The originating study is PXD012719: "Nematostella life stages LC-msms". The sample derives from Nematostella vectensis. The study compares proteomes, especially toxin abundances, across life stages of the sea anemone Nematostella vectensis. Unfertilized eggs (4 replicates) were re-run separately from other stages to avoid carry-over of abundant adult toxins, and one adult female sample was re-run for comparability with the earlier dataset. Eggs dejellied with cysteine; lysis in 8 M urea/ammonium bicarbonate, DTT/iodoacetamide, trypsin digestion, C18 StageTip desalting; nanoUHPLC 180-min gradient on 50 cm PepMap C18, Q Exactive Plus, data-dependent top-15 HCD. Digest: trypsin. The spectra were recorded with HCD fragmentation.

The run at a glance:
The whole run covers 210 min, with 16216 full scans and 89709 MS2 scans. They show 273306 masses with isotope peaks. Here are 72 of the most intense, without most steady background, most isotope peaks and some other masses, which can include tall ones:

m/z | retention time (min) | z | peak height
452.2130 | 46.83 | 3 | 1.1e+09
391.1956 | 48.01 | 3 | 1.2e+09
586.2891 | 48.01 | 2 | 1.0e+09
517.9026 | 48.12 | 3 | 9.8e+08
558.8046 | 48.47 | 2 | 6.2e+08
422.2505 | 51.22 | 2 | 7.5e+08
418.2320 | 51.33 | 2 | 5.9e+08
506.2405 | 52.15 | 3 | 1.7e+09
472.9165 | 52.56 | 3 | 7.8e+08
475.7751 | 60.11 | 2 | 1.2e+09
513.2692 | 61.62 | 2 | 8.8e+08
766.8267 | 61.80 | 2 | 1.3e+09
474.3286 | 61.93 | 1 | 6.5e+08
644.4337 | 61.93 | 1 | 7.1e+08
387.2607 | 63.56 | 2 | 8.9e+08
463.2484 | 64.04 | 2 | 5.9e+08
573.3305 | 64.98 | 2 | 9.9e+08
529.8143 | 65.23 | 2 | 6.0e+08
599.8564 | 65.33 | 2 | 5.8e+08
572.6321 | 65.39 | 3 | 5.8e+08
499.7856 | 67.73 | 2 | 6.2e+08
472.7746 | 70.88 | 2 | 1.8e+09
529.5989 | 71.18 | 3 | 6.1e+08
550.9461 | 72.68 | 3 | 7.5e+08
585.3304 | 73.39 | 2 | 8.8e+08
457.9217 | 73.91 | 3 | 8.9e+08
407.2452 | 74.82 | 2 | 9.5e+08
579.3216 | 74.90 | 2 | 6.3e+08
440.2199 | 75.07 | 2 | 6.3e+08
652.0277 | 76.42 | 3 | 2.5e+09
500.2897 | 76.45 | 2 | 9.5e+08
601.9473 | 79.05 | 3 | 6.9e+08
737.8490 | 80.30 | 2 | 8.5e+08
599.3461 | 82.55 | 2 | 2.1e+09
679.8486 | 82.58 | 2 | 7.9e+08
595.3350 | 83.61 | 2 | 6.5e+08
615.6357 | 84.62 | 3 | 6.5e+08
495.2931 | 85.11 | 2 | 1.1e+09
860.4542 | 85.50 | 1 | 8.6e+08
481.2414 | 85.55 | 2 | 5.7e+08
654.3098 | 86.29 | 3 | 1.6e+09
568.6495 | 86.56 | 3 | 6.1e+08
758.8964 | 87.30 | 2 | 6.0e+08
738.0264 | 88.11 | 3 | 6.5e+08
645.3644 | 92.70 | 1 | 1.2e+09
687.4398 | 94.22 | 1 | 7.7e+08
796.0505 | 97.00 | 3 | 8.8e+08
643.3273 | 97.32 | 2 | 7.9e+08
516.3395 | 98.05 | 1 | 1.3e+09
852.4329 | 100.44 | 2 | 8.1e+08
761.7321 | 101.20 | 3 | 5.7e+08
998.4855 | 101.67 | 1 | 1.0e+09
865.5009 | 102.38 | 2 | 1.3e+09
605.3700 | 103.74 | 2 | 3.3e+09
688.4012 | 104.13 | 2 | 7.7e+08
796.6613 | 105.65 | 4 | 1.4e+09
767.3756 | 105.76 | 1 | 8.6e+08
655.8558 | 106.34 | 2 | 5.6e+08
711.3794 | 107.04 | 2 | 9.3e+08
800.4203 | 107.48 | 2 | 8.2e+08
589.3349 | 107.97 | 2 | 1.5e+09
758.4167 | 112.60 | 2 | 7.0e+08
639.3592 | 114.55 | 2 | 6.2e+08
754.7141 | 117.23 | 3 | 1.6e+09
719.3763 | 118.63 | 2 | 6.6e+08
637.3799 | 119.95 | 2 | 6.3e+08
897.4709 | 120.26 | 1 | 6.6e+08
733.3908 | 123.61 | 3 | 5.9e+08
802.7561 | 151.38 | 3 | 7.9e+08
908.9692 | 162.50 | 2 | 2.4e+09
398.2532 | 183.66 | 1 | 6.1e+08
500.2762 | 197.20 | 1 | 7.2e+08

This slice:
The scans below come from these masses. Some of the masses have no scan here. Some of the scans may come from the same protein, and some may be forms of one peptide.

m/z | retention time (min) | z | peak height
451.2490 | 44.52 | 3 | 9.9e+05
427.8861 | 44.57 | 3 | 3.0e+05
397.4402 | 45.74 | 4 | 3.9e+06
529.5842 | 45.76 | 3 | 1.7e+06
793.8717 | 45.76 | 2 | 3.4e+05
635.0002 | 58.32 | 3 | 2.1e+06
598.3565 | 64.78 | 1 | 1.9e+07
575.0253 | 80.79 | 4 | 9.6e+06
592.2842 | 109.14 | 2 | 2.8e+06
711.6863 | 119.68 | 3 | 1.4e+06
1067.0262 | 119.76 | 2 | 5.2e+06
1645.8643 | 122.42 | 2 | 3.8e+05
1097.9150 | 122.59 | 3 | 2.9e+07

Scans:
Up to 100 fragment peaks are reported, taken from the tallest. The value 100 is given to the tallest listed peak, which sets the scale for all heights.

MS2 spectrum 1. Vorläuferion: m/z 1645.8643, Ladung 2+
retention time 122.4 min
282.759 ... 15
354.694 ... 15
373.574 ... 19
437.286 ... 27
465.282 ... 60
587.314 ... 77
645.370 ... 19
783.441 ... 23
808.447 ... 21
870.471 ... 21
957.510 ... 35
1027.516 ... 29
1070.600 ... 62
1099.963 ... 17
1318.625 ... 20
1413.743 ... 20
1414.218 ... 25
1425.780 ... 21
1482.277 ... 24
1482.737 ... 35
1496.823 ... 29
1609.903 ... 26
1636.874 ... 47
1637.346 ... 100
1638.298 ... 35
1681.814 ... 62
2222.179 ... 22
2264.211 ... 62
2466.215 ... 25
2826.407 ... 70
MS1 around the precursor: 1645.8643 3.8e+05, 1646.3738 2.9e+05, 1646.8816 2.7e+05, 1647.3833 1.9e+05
What each peak is: {"437.286": "a(4)", "465.282": "b(4)", "587.314": "y(5)", "645.370": "b(6)-H2O", "783.441": "y(7)", "808.447": "b(7)-H2O", "870.471": "y(8)", "957.510": "y(9)", "1027.516": "b(9)", "1070.600": "y(10)", "1413.743": "y(26)^2", "1425.780": "y(13)", "1482.277": "y(27)^2", "1496.823": "y(14)", "1609.903": "y(15)", "1636.874": "precursor-H2O^2", "1637.346": "precursor-NH3^2", "1681.814": "b(15)", "2264.211": "y(21)", "2826.407": "y(26)"}
Proposed sequence: IITHPTYNSPQLSNDIALIELSSPVPLSDR [fairly confident, 90%]
Protein: Peptidase S1 domain-containing protein (NEMVEDRAFT_v1g170524, A7SGX1)

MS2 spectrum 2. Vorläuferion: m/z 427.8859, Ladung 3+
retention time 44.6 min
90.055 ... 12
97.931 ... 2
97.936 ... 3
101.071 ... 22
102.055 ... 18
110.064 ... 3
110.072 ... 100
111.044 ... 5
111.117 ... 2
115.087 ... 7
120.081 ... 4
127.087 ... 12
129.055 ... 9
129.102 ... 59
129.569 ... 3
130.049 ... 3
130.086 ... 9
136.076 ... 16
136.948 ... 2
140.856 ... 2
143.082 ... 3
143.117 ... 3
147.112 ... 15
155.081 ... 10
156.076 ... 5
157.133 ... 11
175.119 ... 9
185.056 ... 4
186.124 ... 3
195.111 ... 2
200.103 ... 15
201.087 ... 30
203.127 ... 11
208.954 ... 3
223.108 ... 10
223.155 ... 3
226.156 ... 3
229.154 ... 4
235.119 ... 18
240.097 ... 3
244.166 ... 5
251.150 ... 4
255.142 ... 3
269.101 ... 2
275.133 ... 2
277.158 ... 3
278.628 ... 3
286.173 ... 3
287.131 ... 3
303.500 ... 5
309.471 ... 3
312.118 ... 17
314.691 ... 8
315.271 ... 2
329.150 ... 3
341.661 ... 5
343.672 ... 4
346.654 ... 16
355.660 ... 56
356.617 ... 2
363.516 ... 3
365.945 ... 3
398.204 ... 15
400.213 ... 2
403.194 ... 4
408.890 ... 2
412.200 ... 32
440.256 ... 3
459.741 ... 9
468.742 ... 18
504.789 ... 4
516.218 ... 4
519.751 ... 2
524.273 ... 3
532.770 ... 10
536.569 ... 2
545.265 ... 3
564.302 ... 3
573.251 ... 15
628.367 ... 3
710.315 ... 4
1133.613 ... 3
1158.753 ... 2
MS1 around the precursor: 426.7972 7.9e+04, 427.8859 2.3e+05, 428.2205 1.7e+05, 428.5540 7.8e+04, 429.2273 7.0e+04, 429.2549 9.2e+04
What each peak is: {"90.055": "y(1)", "101.071": "immonium Q", "110.072": "immonium H", "127.087": "internal PG-CO", "155.081": "internal PG", "200.103": "y(2)-H2O", "201.087": "y(2)-NH3", "223.155": "internal HI-CO", "235.119": "b(2)", "251.150": "internal HI", "287.131": "b(6)^2", "329.150": "y(3)-NH3", "346.654": "b(7)-H2O^2", "355.660": "b(7)^2", "403.194": "b(8)-H2O^2", "412.200": "b(8)^2", "459.741": "b(9)-H2O^2", "468.742": "b(9)^2", "524.273": "y(10)^2", "532.770": "b(10)^2", "573.251": "b(6)", "710.315": "b(7)"}
Proposed sequence: HPGGSHHILQQA [confident, 99%]
Protein: Peptidase S1 domain-containing protein (NEMVEDRAFT_v1g170524, A7SGX1)

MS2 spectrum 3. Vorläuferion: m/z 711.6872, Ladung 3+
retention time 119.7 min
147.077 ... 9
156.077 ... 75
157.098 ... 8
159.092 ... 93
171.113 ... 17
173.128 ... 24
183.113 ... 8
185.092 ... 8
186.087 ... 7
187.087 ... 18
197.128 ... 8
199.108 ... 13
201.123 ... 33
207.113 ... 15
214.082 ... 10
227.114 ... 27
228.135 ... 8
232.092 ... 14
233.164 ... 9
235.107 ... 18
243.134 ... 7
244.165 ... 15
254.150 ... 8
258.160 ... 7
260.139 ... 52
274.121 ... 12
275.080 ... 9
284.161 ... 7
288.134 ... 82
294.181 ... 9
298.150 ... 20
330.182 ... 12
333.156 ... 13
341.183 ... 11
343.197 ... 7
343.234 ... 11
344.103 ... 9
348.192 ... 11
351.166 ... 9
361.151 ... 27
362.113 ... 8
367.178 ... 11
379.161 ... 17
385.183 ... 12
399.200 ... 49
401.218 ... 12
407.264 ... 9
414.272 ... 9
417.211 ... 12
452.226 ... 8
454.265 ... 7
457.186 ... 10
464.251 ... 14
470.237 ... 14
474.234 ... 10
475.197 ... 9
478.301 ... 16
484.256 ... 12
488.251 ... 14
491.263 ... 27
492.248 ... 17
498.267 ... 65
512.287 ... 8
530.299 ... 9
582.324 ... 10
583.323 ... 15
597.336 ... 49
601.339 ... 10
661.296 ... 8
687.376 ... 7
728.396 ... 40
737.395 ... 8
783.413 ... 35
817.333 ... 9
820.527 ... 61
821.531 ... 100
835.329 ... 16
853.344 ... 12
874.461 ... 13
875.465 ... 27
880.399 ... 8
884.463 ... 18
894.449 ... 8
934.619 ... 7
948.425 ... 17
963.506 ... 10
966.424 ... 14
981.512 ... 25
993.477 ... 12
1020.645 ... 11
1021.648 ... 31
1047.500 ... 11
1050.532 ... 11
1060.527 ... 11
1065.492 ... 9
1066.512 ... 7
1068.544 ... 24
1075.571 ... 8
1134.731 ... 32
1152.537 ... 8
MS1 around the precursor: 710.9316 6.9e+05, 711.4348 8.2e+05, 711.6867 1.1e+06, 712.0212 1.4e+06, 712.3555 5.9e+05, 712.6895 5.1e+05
What each peak is: {"156.077": "y(1)", "159.092": "immonium W", "214.082": "b(3)-H2O", "227.114": "y(2)", "232.092": "b(3)", "275.080": "internal C[Carbamidomethyl]GG", "284.161": "internal VSP", "298.150": "y(3)", "330.182": "internal SFI-H2O", "343.197": "internal VTAA", "348.192": "internal SFI", "351.166": "a(4)", "361.151": "b(4)-H2O", "362.113": "internal C[Carbamidomethyl]GGS", "379.161": "b(4)", "399.200": "y(4)", "464.251": "a(5)", "474.234": "b(5)-H2O", "484.256": "internal PTWV", "491.263": "y(9)^2", "492.248": "b(5)", "498.267": "y(5)", "583.323": "internal PTWVV", "597.336": "y(6)", "783.413": "y(7)", "835.329": "b(9)-H2O", "853.344": "b(9)", "884.463": "y(8)", "948.425": "b(10)-H2O", "963.506": "y(9)-H2O", "966.424": "b(10)", "981.512": "y(9)", "1047.500": "b(11)-H2O", "1050.532": "y(10)-H2O", "1065.492": "b(11)", "1068.544": "y(10)", "1152.537": "b(12)"}
Proposed sequence: SGSFIC[Carbamidomethyl]GGSLVSPTWVVTAAH [confident, 99%]
Protein: Peptidase S1 domain-containing protein (NEMVEDRAFT_v1g170524, A7SGX1)

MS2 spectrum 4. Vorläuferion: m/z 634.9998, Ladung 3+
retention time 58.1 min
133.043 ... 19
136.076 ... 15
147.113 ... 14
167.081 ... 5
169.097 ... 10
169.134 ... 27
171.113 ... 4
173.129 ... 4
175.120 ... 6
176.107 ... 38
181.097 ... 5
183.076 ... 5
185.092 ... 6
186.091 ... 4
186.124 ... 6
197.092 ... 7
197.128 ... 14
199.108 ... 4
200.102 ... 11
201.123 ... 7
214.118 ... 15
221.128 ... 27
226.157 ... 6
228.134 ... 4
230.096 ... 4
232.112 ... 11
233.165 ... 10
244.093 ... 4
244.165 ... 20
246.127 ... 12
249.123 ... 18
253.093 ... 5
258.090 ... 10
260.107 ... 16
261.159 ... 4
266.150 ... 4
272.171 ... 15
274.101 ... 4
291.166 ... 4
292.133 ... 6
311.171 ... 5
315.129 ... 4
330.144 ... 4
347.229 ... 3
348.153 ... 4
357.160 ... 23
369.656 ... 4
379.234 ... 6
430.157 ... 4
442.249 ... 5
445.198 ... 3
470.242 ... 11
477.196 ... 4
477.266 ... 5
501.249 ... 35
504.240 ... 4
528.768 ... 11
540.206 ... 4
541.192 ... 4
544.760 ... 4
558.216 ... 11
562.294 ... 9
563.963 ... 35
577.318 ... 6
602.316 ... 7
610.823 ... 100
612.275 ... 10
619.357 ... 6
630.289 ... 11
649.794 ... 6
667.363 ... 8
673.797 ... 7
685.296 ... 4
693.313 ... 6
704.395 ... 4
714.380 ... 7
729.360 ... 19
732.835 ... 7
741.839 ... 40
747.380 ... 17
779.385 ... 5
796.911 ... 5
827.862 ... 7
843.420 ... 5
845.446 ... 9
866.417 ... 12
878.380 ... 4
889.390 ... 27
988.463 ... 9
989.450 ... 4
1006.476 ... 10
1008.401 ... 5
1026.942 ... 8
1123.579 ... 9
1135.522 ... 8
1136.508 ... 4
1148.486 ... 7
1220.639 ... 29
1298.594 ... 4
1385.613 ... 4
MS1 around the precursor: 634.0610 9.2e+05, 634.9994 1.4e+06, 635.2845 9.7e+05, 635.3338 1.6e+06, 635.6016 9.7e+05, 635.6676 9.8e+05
What each peak is: {"133.043": "immonium C(cam)", "147.113": "y(1)", "186.124": "a(2)", "197.092": "b(2)-NH3", "214.118": "b(2)", "291.166": "y(3)", "311.171": "b(3)", "357.160": "internal PVC[Carbamidomethyl]", "470.242": "internal PVC[Carbamidomethyl]L", "477.266": "y(5)", "562.294": "y(11)^2", "563.963": "y(16)^3", "610.823": "y(12)^2", "667.363": "y(13)^2", "704.395": "y(7)", "747.380": "y(14)^2", "796.911": "y(15)^2", "845.446": "y(16)^2", "1123.579": "y(11)", "1220.639": "y(12)"}
Proposed sequence: VNPVC[Carbamidomethyl]LPPQGHQVSVGSK [confident, 99%]
Protein: Peptidase S1 domain-containing protein (NEMVEDRAFT_v1g170524, A7SGX1)

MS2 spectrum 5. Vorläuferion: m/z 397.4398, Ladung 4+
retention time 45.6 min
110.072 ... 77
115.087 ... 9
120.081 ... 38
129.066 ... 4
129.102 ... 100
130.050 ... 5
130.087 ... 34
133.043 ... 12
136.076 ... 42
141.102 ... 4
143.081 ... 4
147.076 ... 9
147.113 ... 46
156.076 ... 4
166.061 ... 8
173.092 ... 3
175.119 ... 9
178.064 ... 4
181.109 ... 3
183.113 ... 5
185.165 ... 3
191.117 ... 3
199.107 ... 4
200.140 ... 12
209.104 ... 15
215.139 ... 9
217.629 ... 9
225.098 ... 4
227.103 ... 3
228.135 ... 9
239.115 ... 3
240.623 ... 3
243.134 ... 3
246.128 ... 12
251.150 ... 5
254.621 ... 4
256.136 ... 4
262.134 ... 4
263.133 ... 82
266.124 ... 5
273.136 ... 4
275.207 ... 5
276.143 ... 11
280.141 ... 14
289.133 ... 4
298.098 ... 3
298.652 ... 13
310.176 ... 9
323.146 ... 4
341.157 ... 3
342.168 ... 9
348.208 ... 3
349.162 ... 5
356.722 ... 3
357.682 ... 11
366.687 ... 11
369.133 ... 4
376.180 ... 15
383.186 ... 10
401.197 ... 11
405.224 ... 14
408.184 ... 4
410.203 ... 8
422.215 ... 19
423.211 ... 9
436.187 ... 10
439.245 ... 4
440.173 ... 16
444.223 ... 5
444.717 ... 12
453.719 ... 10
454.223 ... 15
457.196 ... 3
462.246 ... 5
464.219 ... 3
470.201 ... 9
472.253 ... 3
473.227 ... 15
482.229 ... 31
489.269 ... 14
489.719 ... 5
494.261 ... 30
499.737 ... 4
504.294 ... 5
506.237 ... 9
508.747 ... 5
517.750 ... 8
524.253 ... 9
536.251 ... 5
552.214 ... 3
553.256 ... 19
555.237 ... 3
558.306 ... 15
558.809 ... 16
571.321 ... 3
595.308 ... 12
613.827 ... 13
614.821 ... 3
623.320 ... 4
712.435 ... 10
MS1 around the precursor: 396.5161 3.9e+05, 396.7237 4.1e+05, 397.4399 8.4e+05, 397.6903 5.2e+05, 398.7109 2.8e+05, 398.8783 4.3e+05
What each peak is: {"110.072": "immonium H", "115.087": "a(2)", "129.102": "y(1)-H2O", "130.087": "y(1)-NH3", "133.043": "immonium C(cam)", "136.076": "immonium Y", "143.081": "b(2)", "147.076": "y(2)-NH3^2", "147.113": "y(1)", "199.107": "y(3)^2", "280.141": "b(3)", "310.176": "y(2)", "341.157": "b(7)^2", "357.682": "y(6)-H2O^2", "366.687": "y(6)^2", "369.133": "internal AHC[Carbamidomethyl]", "401.197": "y(7)-H2O^2", "410.203": "y(7)^2", "440.173": "b(4)", "444.717": "y(8)-H2O^2", "453.719": "y(8)^2", "473.227": "y(9)-H2O^2", "482.229": "y(9)^2", "494.261": "y(4)", "508.747": "y(10)-H2O^2", "517.750": "y(10)^2", "553.256": "b(5)", "595.308": "y(5)"}
Proposed sequence: AAHC[Carbamidomethyl]IAGSSHTPSYK [confident, 99%]
Protein: Peptidase S1 domain-containing protein (NEMVEDRAFT_v1g170524, A7SGX1)

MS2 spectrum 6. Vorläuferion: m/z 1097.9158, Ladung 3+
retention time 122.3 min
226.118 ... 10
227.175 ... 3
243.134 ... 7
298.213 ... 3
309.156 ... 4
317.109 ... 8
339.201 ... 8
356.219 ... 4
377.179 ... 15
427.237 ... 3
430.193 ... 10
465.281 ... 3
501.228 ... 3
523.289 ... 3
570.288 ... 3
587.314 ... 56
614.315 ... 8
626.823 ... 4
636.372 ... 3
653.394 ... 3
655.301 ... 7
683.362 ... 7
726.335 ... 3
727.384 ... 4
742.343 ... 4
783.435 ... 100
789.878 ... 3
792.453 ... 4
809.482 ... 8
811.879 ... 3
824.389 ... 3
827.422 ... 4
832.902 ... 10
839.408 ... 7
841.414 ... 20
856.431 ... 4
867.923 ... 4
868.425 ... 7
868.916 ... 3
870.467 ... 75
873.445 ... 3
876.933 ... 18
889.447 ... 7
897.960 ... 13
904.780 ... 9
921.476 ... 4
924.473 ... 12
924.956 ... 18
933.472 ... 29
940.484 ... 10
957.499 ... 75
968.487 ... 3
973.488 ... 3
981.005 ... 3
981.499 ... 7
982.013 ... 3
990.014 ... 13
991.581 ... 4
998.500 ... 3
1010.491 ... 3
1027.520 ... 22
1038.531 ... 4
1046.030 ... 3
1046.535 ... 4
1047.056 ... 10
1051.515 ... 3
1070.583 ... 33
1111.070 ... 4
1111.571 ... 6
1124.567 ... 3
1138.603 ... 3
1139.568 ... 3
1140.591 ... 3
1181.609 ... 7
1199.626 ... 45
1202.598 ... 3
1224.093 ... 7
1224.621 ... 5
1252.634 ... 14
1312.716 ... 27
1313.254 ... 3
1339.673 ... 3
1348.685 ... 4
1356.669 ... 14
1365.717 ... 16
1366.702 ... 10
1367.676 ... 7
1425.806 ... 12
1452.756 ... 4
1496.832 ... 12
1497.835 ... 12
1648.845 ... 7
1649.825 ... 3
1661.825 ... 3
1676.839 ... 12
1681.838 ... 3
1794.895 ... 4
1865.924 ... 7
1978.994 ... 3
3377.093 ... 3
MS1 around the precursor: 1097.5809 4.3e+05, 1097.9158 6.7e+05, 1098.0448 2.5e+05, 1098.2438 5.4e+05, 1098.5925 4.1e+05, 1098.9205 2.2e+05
What each peak is: {"226.118": "internal PQ", "227.175": "b(2)", "243.134": "internal IE", "298.213": "internal IAL", "317.109": "internal SND", "339.201": "internal PQL", "356.219": "internal LIE", "377.179": "y(3)", "430.193": "internal LSND", "465.281": "b(4)", "570.288": "y(5)-NH3", "587.314": "y(5)", "626.823": "b(11)^2", "655.301": "internal PQLSND", "683.362": "b(12)^2", "783.435": "y(7)", "832.902": "b(15)-NH3^2", "841.414": "b(15)^2", "870.467": "y(8)", "889.447": "b(16)-NH3^2", "897.960": "b(16)^2", "924.473": "b(17)-H2O^2", "924.956": "b(17)-NH3^2", "933.472": "b(17)^2", "940.484": "b(8)", "957.499": "y(9)", "981.005": "b(18)-H2O^2", "981.499": "b(18)-NH3^2", "990.014": "b(18)^2", "1010.491": "b(9)-NH3", "1027.520": "b(9)", "1070.583": "y(10)", "1111.070": "b(20)^2", "1111.571": "b(20)^2 M+1", "1124.567": "b(10)", "1181.609": "y(11)-H2O", "1199.626": "y(11)", "1224.621": "y(23)-NH3^2", "1252.634": "b(11)", "1312.716": "y(12)", "1348.685": "b(12)-NH3", "1356.669": "y(25)-NH3^2", "1365.717": "b(12)", "1425.806": "y(13)", "1452.756": "b(13)", "1496.832": "y(14)", "1497.835": "y(14) M+1", "1681.838": "b(15)", "1794.895": "b(16)", "1865.924": "b(17)", "1978.994": "b(18)"}
Proposed sequence: IITHPTYNSPQLSNDIALIELSSPVPLSDR with an M+1 precursor [confident, 99%]
Protein: Peptidase S1 domain-containing protein (NEMVEDRAFT_v1g170524, A7SGX1)

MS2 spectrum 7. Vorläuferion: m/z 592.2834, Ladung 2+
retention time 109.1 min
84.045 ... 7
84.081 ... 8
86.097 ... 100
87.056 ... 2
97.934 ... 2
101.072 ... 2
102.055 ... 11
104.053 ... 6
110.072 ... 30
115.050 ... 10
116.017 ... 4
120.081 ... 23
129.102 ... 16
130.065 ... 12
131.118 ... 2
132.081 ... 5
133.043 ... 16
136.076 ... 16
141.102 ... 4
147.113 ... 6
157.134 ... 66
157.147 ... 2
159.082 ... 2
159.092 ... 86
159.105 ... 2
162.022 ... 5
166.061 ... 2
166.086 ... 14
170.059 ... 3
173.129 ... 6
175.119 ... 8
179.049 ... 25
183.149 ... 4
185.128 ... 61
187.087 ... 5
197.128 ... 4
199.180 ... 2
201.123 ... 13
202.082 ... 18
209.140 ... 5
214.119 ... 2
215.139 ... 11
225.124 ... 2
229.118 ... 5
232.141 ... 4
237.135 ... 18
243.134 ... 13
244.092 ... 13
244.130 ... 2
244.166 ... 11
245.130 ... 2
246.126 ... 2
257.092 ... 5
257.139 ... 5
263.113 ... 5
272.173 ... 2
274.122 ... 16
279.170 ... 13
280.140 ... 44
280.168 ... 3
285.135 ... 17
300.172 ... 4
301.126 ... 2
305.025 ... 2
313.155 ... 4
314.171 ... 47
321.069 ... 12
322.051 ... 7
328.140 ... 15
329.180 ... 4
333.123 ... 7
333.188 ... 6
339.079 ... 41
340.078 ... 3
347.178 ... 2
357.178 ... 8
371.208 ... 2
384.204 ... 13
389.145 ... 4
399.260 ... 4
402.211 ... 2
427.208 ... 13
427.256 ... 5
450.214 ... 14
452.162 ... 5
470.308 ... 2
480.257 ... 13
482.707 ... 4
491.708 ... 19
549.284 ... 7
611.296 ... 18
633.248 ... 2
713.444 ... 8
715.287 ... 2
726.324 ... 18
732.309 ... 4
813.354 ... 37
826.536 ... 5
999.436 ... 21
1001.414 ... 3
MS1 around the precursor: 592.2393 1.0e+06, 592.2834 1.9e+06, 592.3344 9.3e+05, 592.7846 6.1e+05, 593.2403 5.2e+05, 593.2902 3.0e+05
What each peak is: {"86.097": "immonium L/I", "104.053": "immonium M", "120.081": "immonium F", "157.134": "a(2)", "159.092": "immonium W", "175.119": "y(1)", "185.128": "b(2)", "232.141": "y(2)", "300.172": "internal LW", "333.188": "y(3)", "371.208": "b(3)", "389.145": "internal WSD", "480.257": "y(4)", "491.708": "y(8)-NH3^2", "611.296": "y(5)", "726.324": "y(6)", "813.354": "y(7)", "999.436": "y(8)"}
Proposed sequence: ALWSDMFTGR [confident, 99%]
Protein: Ran GTPase-activating protein 1 (NEMVEDRAFT_v1g218953, A7SXB3)

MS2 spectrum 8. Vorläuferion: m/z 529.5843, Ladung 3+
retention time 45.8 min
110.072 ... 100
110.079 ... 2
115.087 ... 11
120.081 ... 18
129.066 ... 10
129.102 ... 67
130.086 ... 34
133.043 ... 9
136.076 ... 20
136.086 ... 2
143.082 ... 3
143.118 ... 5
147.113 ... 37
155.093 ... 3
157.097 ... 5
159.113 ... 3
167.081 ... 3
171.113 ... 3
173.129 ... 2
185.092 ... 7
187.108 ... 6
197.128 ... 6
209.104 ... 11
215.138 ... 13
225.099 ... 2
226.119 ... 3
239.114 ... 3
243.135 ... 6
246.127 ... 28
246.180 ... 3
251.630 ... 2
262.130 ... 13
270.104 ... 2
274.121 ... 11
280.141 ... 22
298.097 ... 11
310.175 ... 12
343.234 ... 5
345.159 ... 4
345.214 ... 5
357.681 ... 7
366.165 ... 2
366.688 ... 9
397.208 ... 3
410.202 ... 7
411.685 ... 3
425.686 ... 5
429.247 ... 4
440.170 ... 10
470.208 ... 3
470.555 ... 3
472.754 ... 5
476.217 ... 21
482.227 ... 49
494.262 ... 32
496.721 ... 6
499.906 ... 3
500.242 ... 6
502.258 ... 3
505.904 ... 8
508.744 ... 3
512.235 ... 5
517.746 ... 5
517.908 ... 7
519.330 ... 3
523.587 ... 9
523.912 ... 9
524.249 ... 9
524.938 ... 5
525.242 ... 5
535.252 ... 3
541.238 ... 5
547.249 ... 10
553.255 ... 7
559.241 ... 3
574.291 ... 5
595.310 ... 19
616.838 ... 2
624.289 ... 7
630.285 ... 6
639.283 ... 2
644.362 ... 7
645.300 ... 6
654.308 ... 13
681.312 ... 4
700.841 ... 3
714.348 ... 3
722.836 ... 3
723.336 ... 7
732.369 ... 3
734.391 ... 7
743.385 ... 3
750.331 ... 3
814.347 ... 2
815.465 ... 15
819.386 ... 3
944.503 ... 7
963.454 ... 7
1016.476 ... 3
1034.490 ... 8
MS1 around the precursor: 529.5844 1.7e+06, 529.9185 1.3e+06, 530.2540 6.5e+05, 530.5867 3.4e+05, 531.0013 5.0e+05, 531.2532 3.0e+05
Same neutral mass as scan 5, at another charge and at about the same time. The peaks in common include that scan's y(1), y(2), y(4), y(5), y(6)^2, y(7)^2, y(9)^2 and y(10)^2.
What each peak is: {"110.072": "immonium H", "115.087": "a(2)", "129.066": "internal AG", "129.102": "y(1)-H2O", "130.086": "y(1)-NH3", "133.043": "immonium C(cam)", "136.076": "immonium Y", "143.082": "b(2)", "147.113": "y(1)", "157.097": "internal PS-CO", "167.081": "internal PS-H2O", "185.092": "internal PS", "209.104": "internal AH", "225.099": "internal SH", "239.114": "internal HT", "246.127": "internal C[Carbamidomethyl]I-CO", "262.130": "b(3)-H2O", "270.104": "internal HC[Carbamidomethyl]-CO", "274.121": "internal C[Carbamidomethyl]I", "280.141": "b(3)", "298.097": "internal HC[Carbamidomethyl]", "310.175": "y(2)", "345.159": "internal C[Carbamidomethyl]IA", "357.681": "y(6)-H2O^2", "366.688": "y(6)^2", "397.208": "y(3)", "410.202": "y(7)^2", "440.170": "b(4)", "482.227": "y(9)^2", "494.262": "y(4)", "496.721": "b(10)^2", "505.904": "y(14)^3", "508.744": "y(10)-H2O^2", "517.746": "y(10)^2", "523.587": "precursor-H2O^3", "523.912": "precursor-NH3^3", "524.249": "precursor-NH3^3 M+1", "535.252": "b(5)-H2O", "547.249": "b(11)^2", "553.255": "b(5)", "574.291": "y(11)^2", "595.310": "y(5)", "624.289": "b(6)", "630.285": "b(13)-H2O^2", "639.283": "b(13)^2", "645.300": "y(12)-H2O^2", "654.308": "y(12)^2", "681.312": "b(7)", "714.348": "y(6)-H2O", "722.836": "y(13)^2", "732.369": "y(6)", "750.331": "b(8)-H2O", "819.386": "y(7)", "963.454": "y(9)", "1016.476": "y(10)-H2O", "1034.490": "y(10)"}
Proposed sequence: AAHC[Carbamidomethyl]IAGSSHTPSYK [confident, 99%]
Protein: Peptidase S1 domain-containing protein (NEMVEDRAFT_v1g170524, A7SGX1)

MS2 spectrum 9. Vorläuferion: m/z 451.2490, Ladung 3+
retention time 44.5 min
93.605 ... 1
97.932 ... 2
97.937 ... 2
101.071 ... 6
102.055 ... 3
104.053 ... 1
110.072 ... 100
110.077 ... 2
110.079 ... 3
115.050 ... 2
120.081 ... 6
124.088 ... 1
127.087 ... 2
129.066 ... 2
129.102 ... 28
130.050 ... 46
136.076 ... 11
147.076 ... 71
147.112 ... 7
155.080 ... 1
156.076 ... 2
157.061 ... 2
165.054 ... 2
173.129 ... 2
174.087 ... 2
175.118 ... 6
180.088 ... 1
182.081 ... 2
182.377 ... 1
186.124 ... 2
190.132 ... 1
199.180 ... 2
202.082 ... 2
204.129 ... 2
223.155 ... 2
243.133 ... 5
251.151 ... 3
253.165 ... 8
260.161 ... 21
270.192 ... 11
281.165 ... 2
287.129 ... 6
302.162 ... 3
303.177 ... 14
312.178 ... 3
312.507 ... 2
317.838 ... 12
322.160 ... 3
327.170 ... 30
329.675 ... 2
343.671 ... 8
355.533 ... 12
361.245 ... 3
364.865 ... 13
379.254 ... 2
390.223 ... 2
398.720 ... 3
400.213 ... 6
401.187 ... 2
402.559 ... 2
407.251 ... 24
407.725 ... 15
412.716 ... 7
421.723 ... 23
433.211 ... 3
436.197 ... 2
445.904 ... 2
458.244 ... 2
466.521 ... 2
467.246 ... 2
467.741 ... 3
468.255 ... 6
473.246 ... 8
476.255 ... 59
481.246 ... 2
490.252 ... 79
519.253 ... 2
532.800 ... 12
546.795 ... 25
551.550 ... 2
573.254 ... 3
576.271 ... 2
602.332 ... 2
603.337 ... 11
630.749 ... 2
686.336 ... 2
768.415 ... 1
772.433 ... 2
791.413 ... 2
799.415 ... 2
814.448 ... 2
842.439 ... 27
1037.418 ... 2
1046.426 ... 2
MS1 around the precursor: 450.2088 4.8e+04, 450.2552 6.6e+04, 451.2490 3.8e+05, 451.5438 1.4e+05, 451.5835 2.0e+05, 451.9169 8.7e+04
What each peak is: {"101.071": "immonium Q", "110.072": "immonium H", "115.050": "internal GG", "127.087": "b(2)-NH3^2", "129.066": "y(1)-H2O", "130.050": "y(1)-NH3", "147.076": "y(1)", "155.080": "internal PG", "202.082": "internal GGS", "204.129": "b(3)^2", "223.155": "internal HI-CO", "243.133": "y(2)-NH3", "251.151": "internal HI", "253.165": "b(2)-NH3", "260.161": "y(2)", "270.192": "b(2)", "281.165": "b(5)^2", "379.254": "a(3)", "390.223": "b(3)-NH3", "407.251": "b(3)", "412.716": "b(8)-H2O^2", "421.723": "b(8)^2", "436.197": "internal PGGSH", "473.246": "y(9)^2", "481.246": "b(9)-H2O^2", "490.252": "b(9)^2", "546.795": "b(10)^2", "573.254": "internal PGGSHH", "603.337": "b(11)^2", "791.413": "y(7)", "814.448": "a(8)", "842.439": "b(8)"}
Proposed sequence: IRHPGGSHHILQ [confident, 99%]
Protein: Peptidase S1 domain-containing protein (NEMVEDRAFT_v1g170524, A7SGX1)

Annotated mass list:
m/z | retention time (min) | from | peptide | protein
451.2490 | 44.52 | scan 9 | IRHPGGSHHILQ | Peptidase S1 domain-containing protein (A7SGX1)
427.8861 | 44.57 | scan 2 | HPGGSHHILQQA | Peptidase S1 domain-containing protein (A7SGX1)
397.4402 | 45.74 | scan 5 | AAHC[Carbamidomethyl]IAGSSHTPSYK | Peptidase S1 domain-containing protein (A7SGX1)
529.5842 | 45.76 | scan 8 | AAHC[Carbamidomethyl]IAGSSHTPSYK | Peptidase S1 domain-containing protein (A7SGX1)
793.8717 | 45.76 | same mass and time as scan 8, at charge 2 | AAHC[Carbamidomethyl]IAGSSHTPSYK | Peptidase S1 domain-containing protein (A7SGX1)
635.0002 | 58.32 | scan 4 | VNPVC[Carbamidomethyl]LPPQGHQVSVGSK | Peptidase S1 domain-containing protein (A7SGX1)
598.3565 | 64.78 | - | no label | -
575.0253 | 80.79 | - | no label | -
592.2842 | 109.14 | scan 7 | ALWSDMFTGR | Ran GTPase-activating protein 1 (A7SXB3)
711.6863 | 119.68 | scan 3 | SGSFIC[Carbamidomethyl]GGSLVSPTWVVTAAH | Peptidase S1 domain-containing protein (A7SGX1)
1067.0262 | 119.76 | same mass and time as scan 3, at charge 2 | SGSFIC[Carbamidomethyl]GGSLVSPTWVVTAAH | Peptidase S1 domain-containing protein (A7SGX1)
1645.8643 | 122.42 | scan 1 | IITHPTYNSPQLSNDIALIELSSPVPLSDR | Peptidase S1 domain-containing protein (A7SGX1)
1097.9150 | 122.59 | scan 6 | IITHPTYNSPQLSNDIALIELSSPVPLSDR with an M+1 precursor | Peptidase S1 domain-containing protein (A7SGX1)

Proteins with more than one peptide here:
- Scans 1, 2, 3, 4, 5, 6, 8 and 9: 6 peptides of Peptidase S1 domain-containing protein (NEMVEDRAFT_v1g170524, A7SGX1). These scans cover residues 33-65, 88-135 and 144-157 of its 255 residues.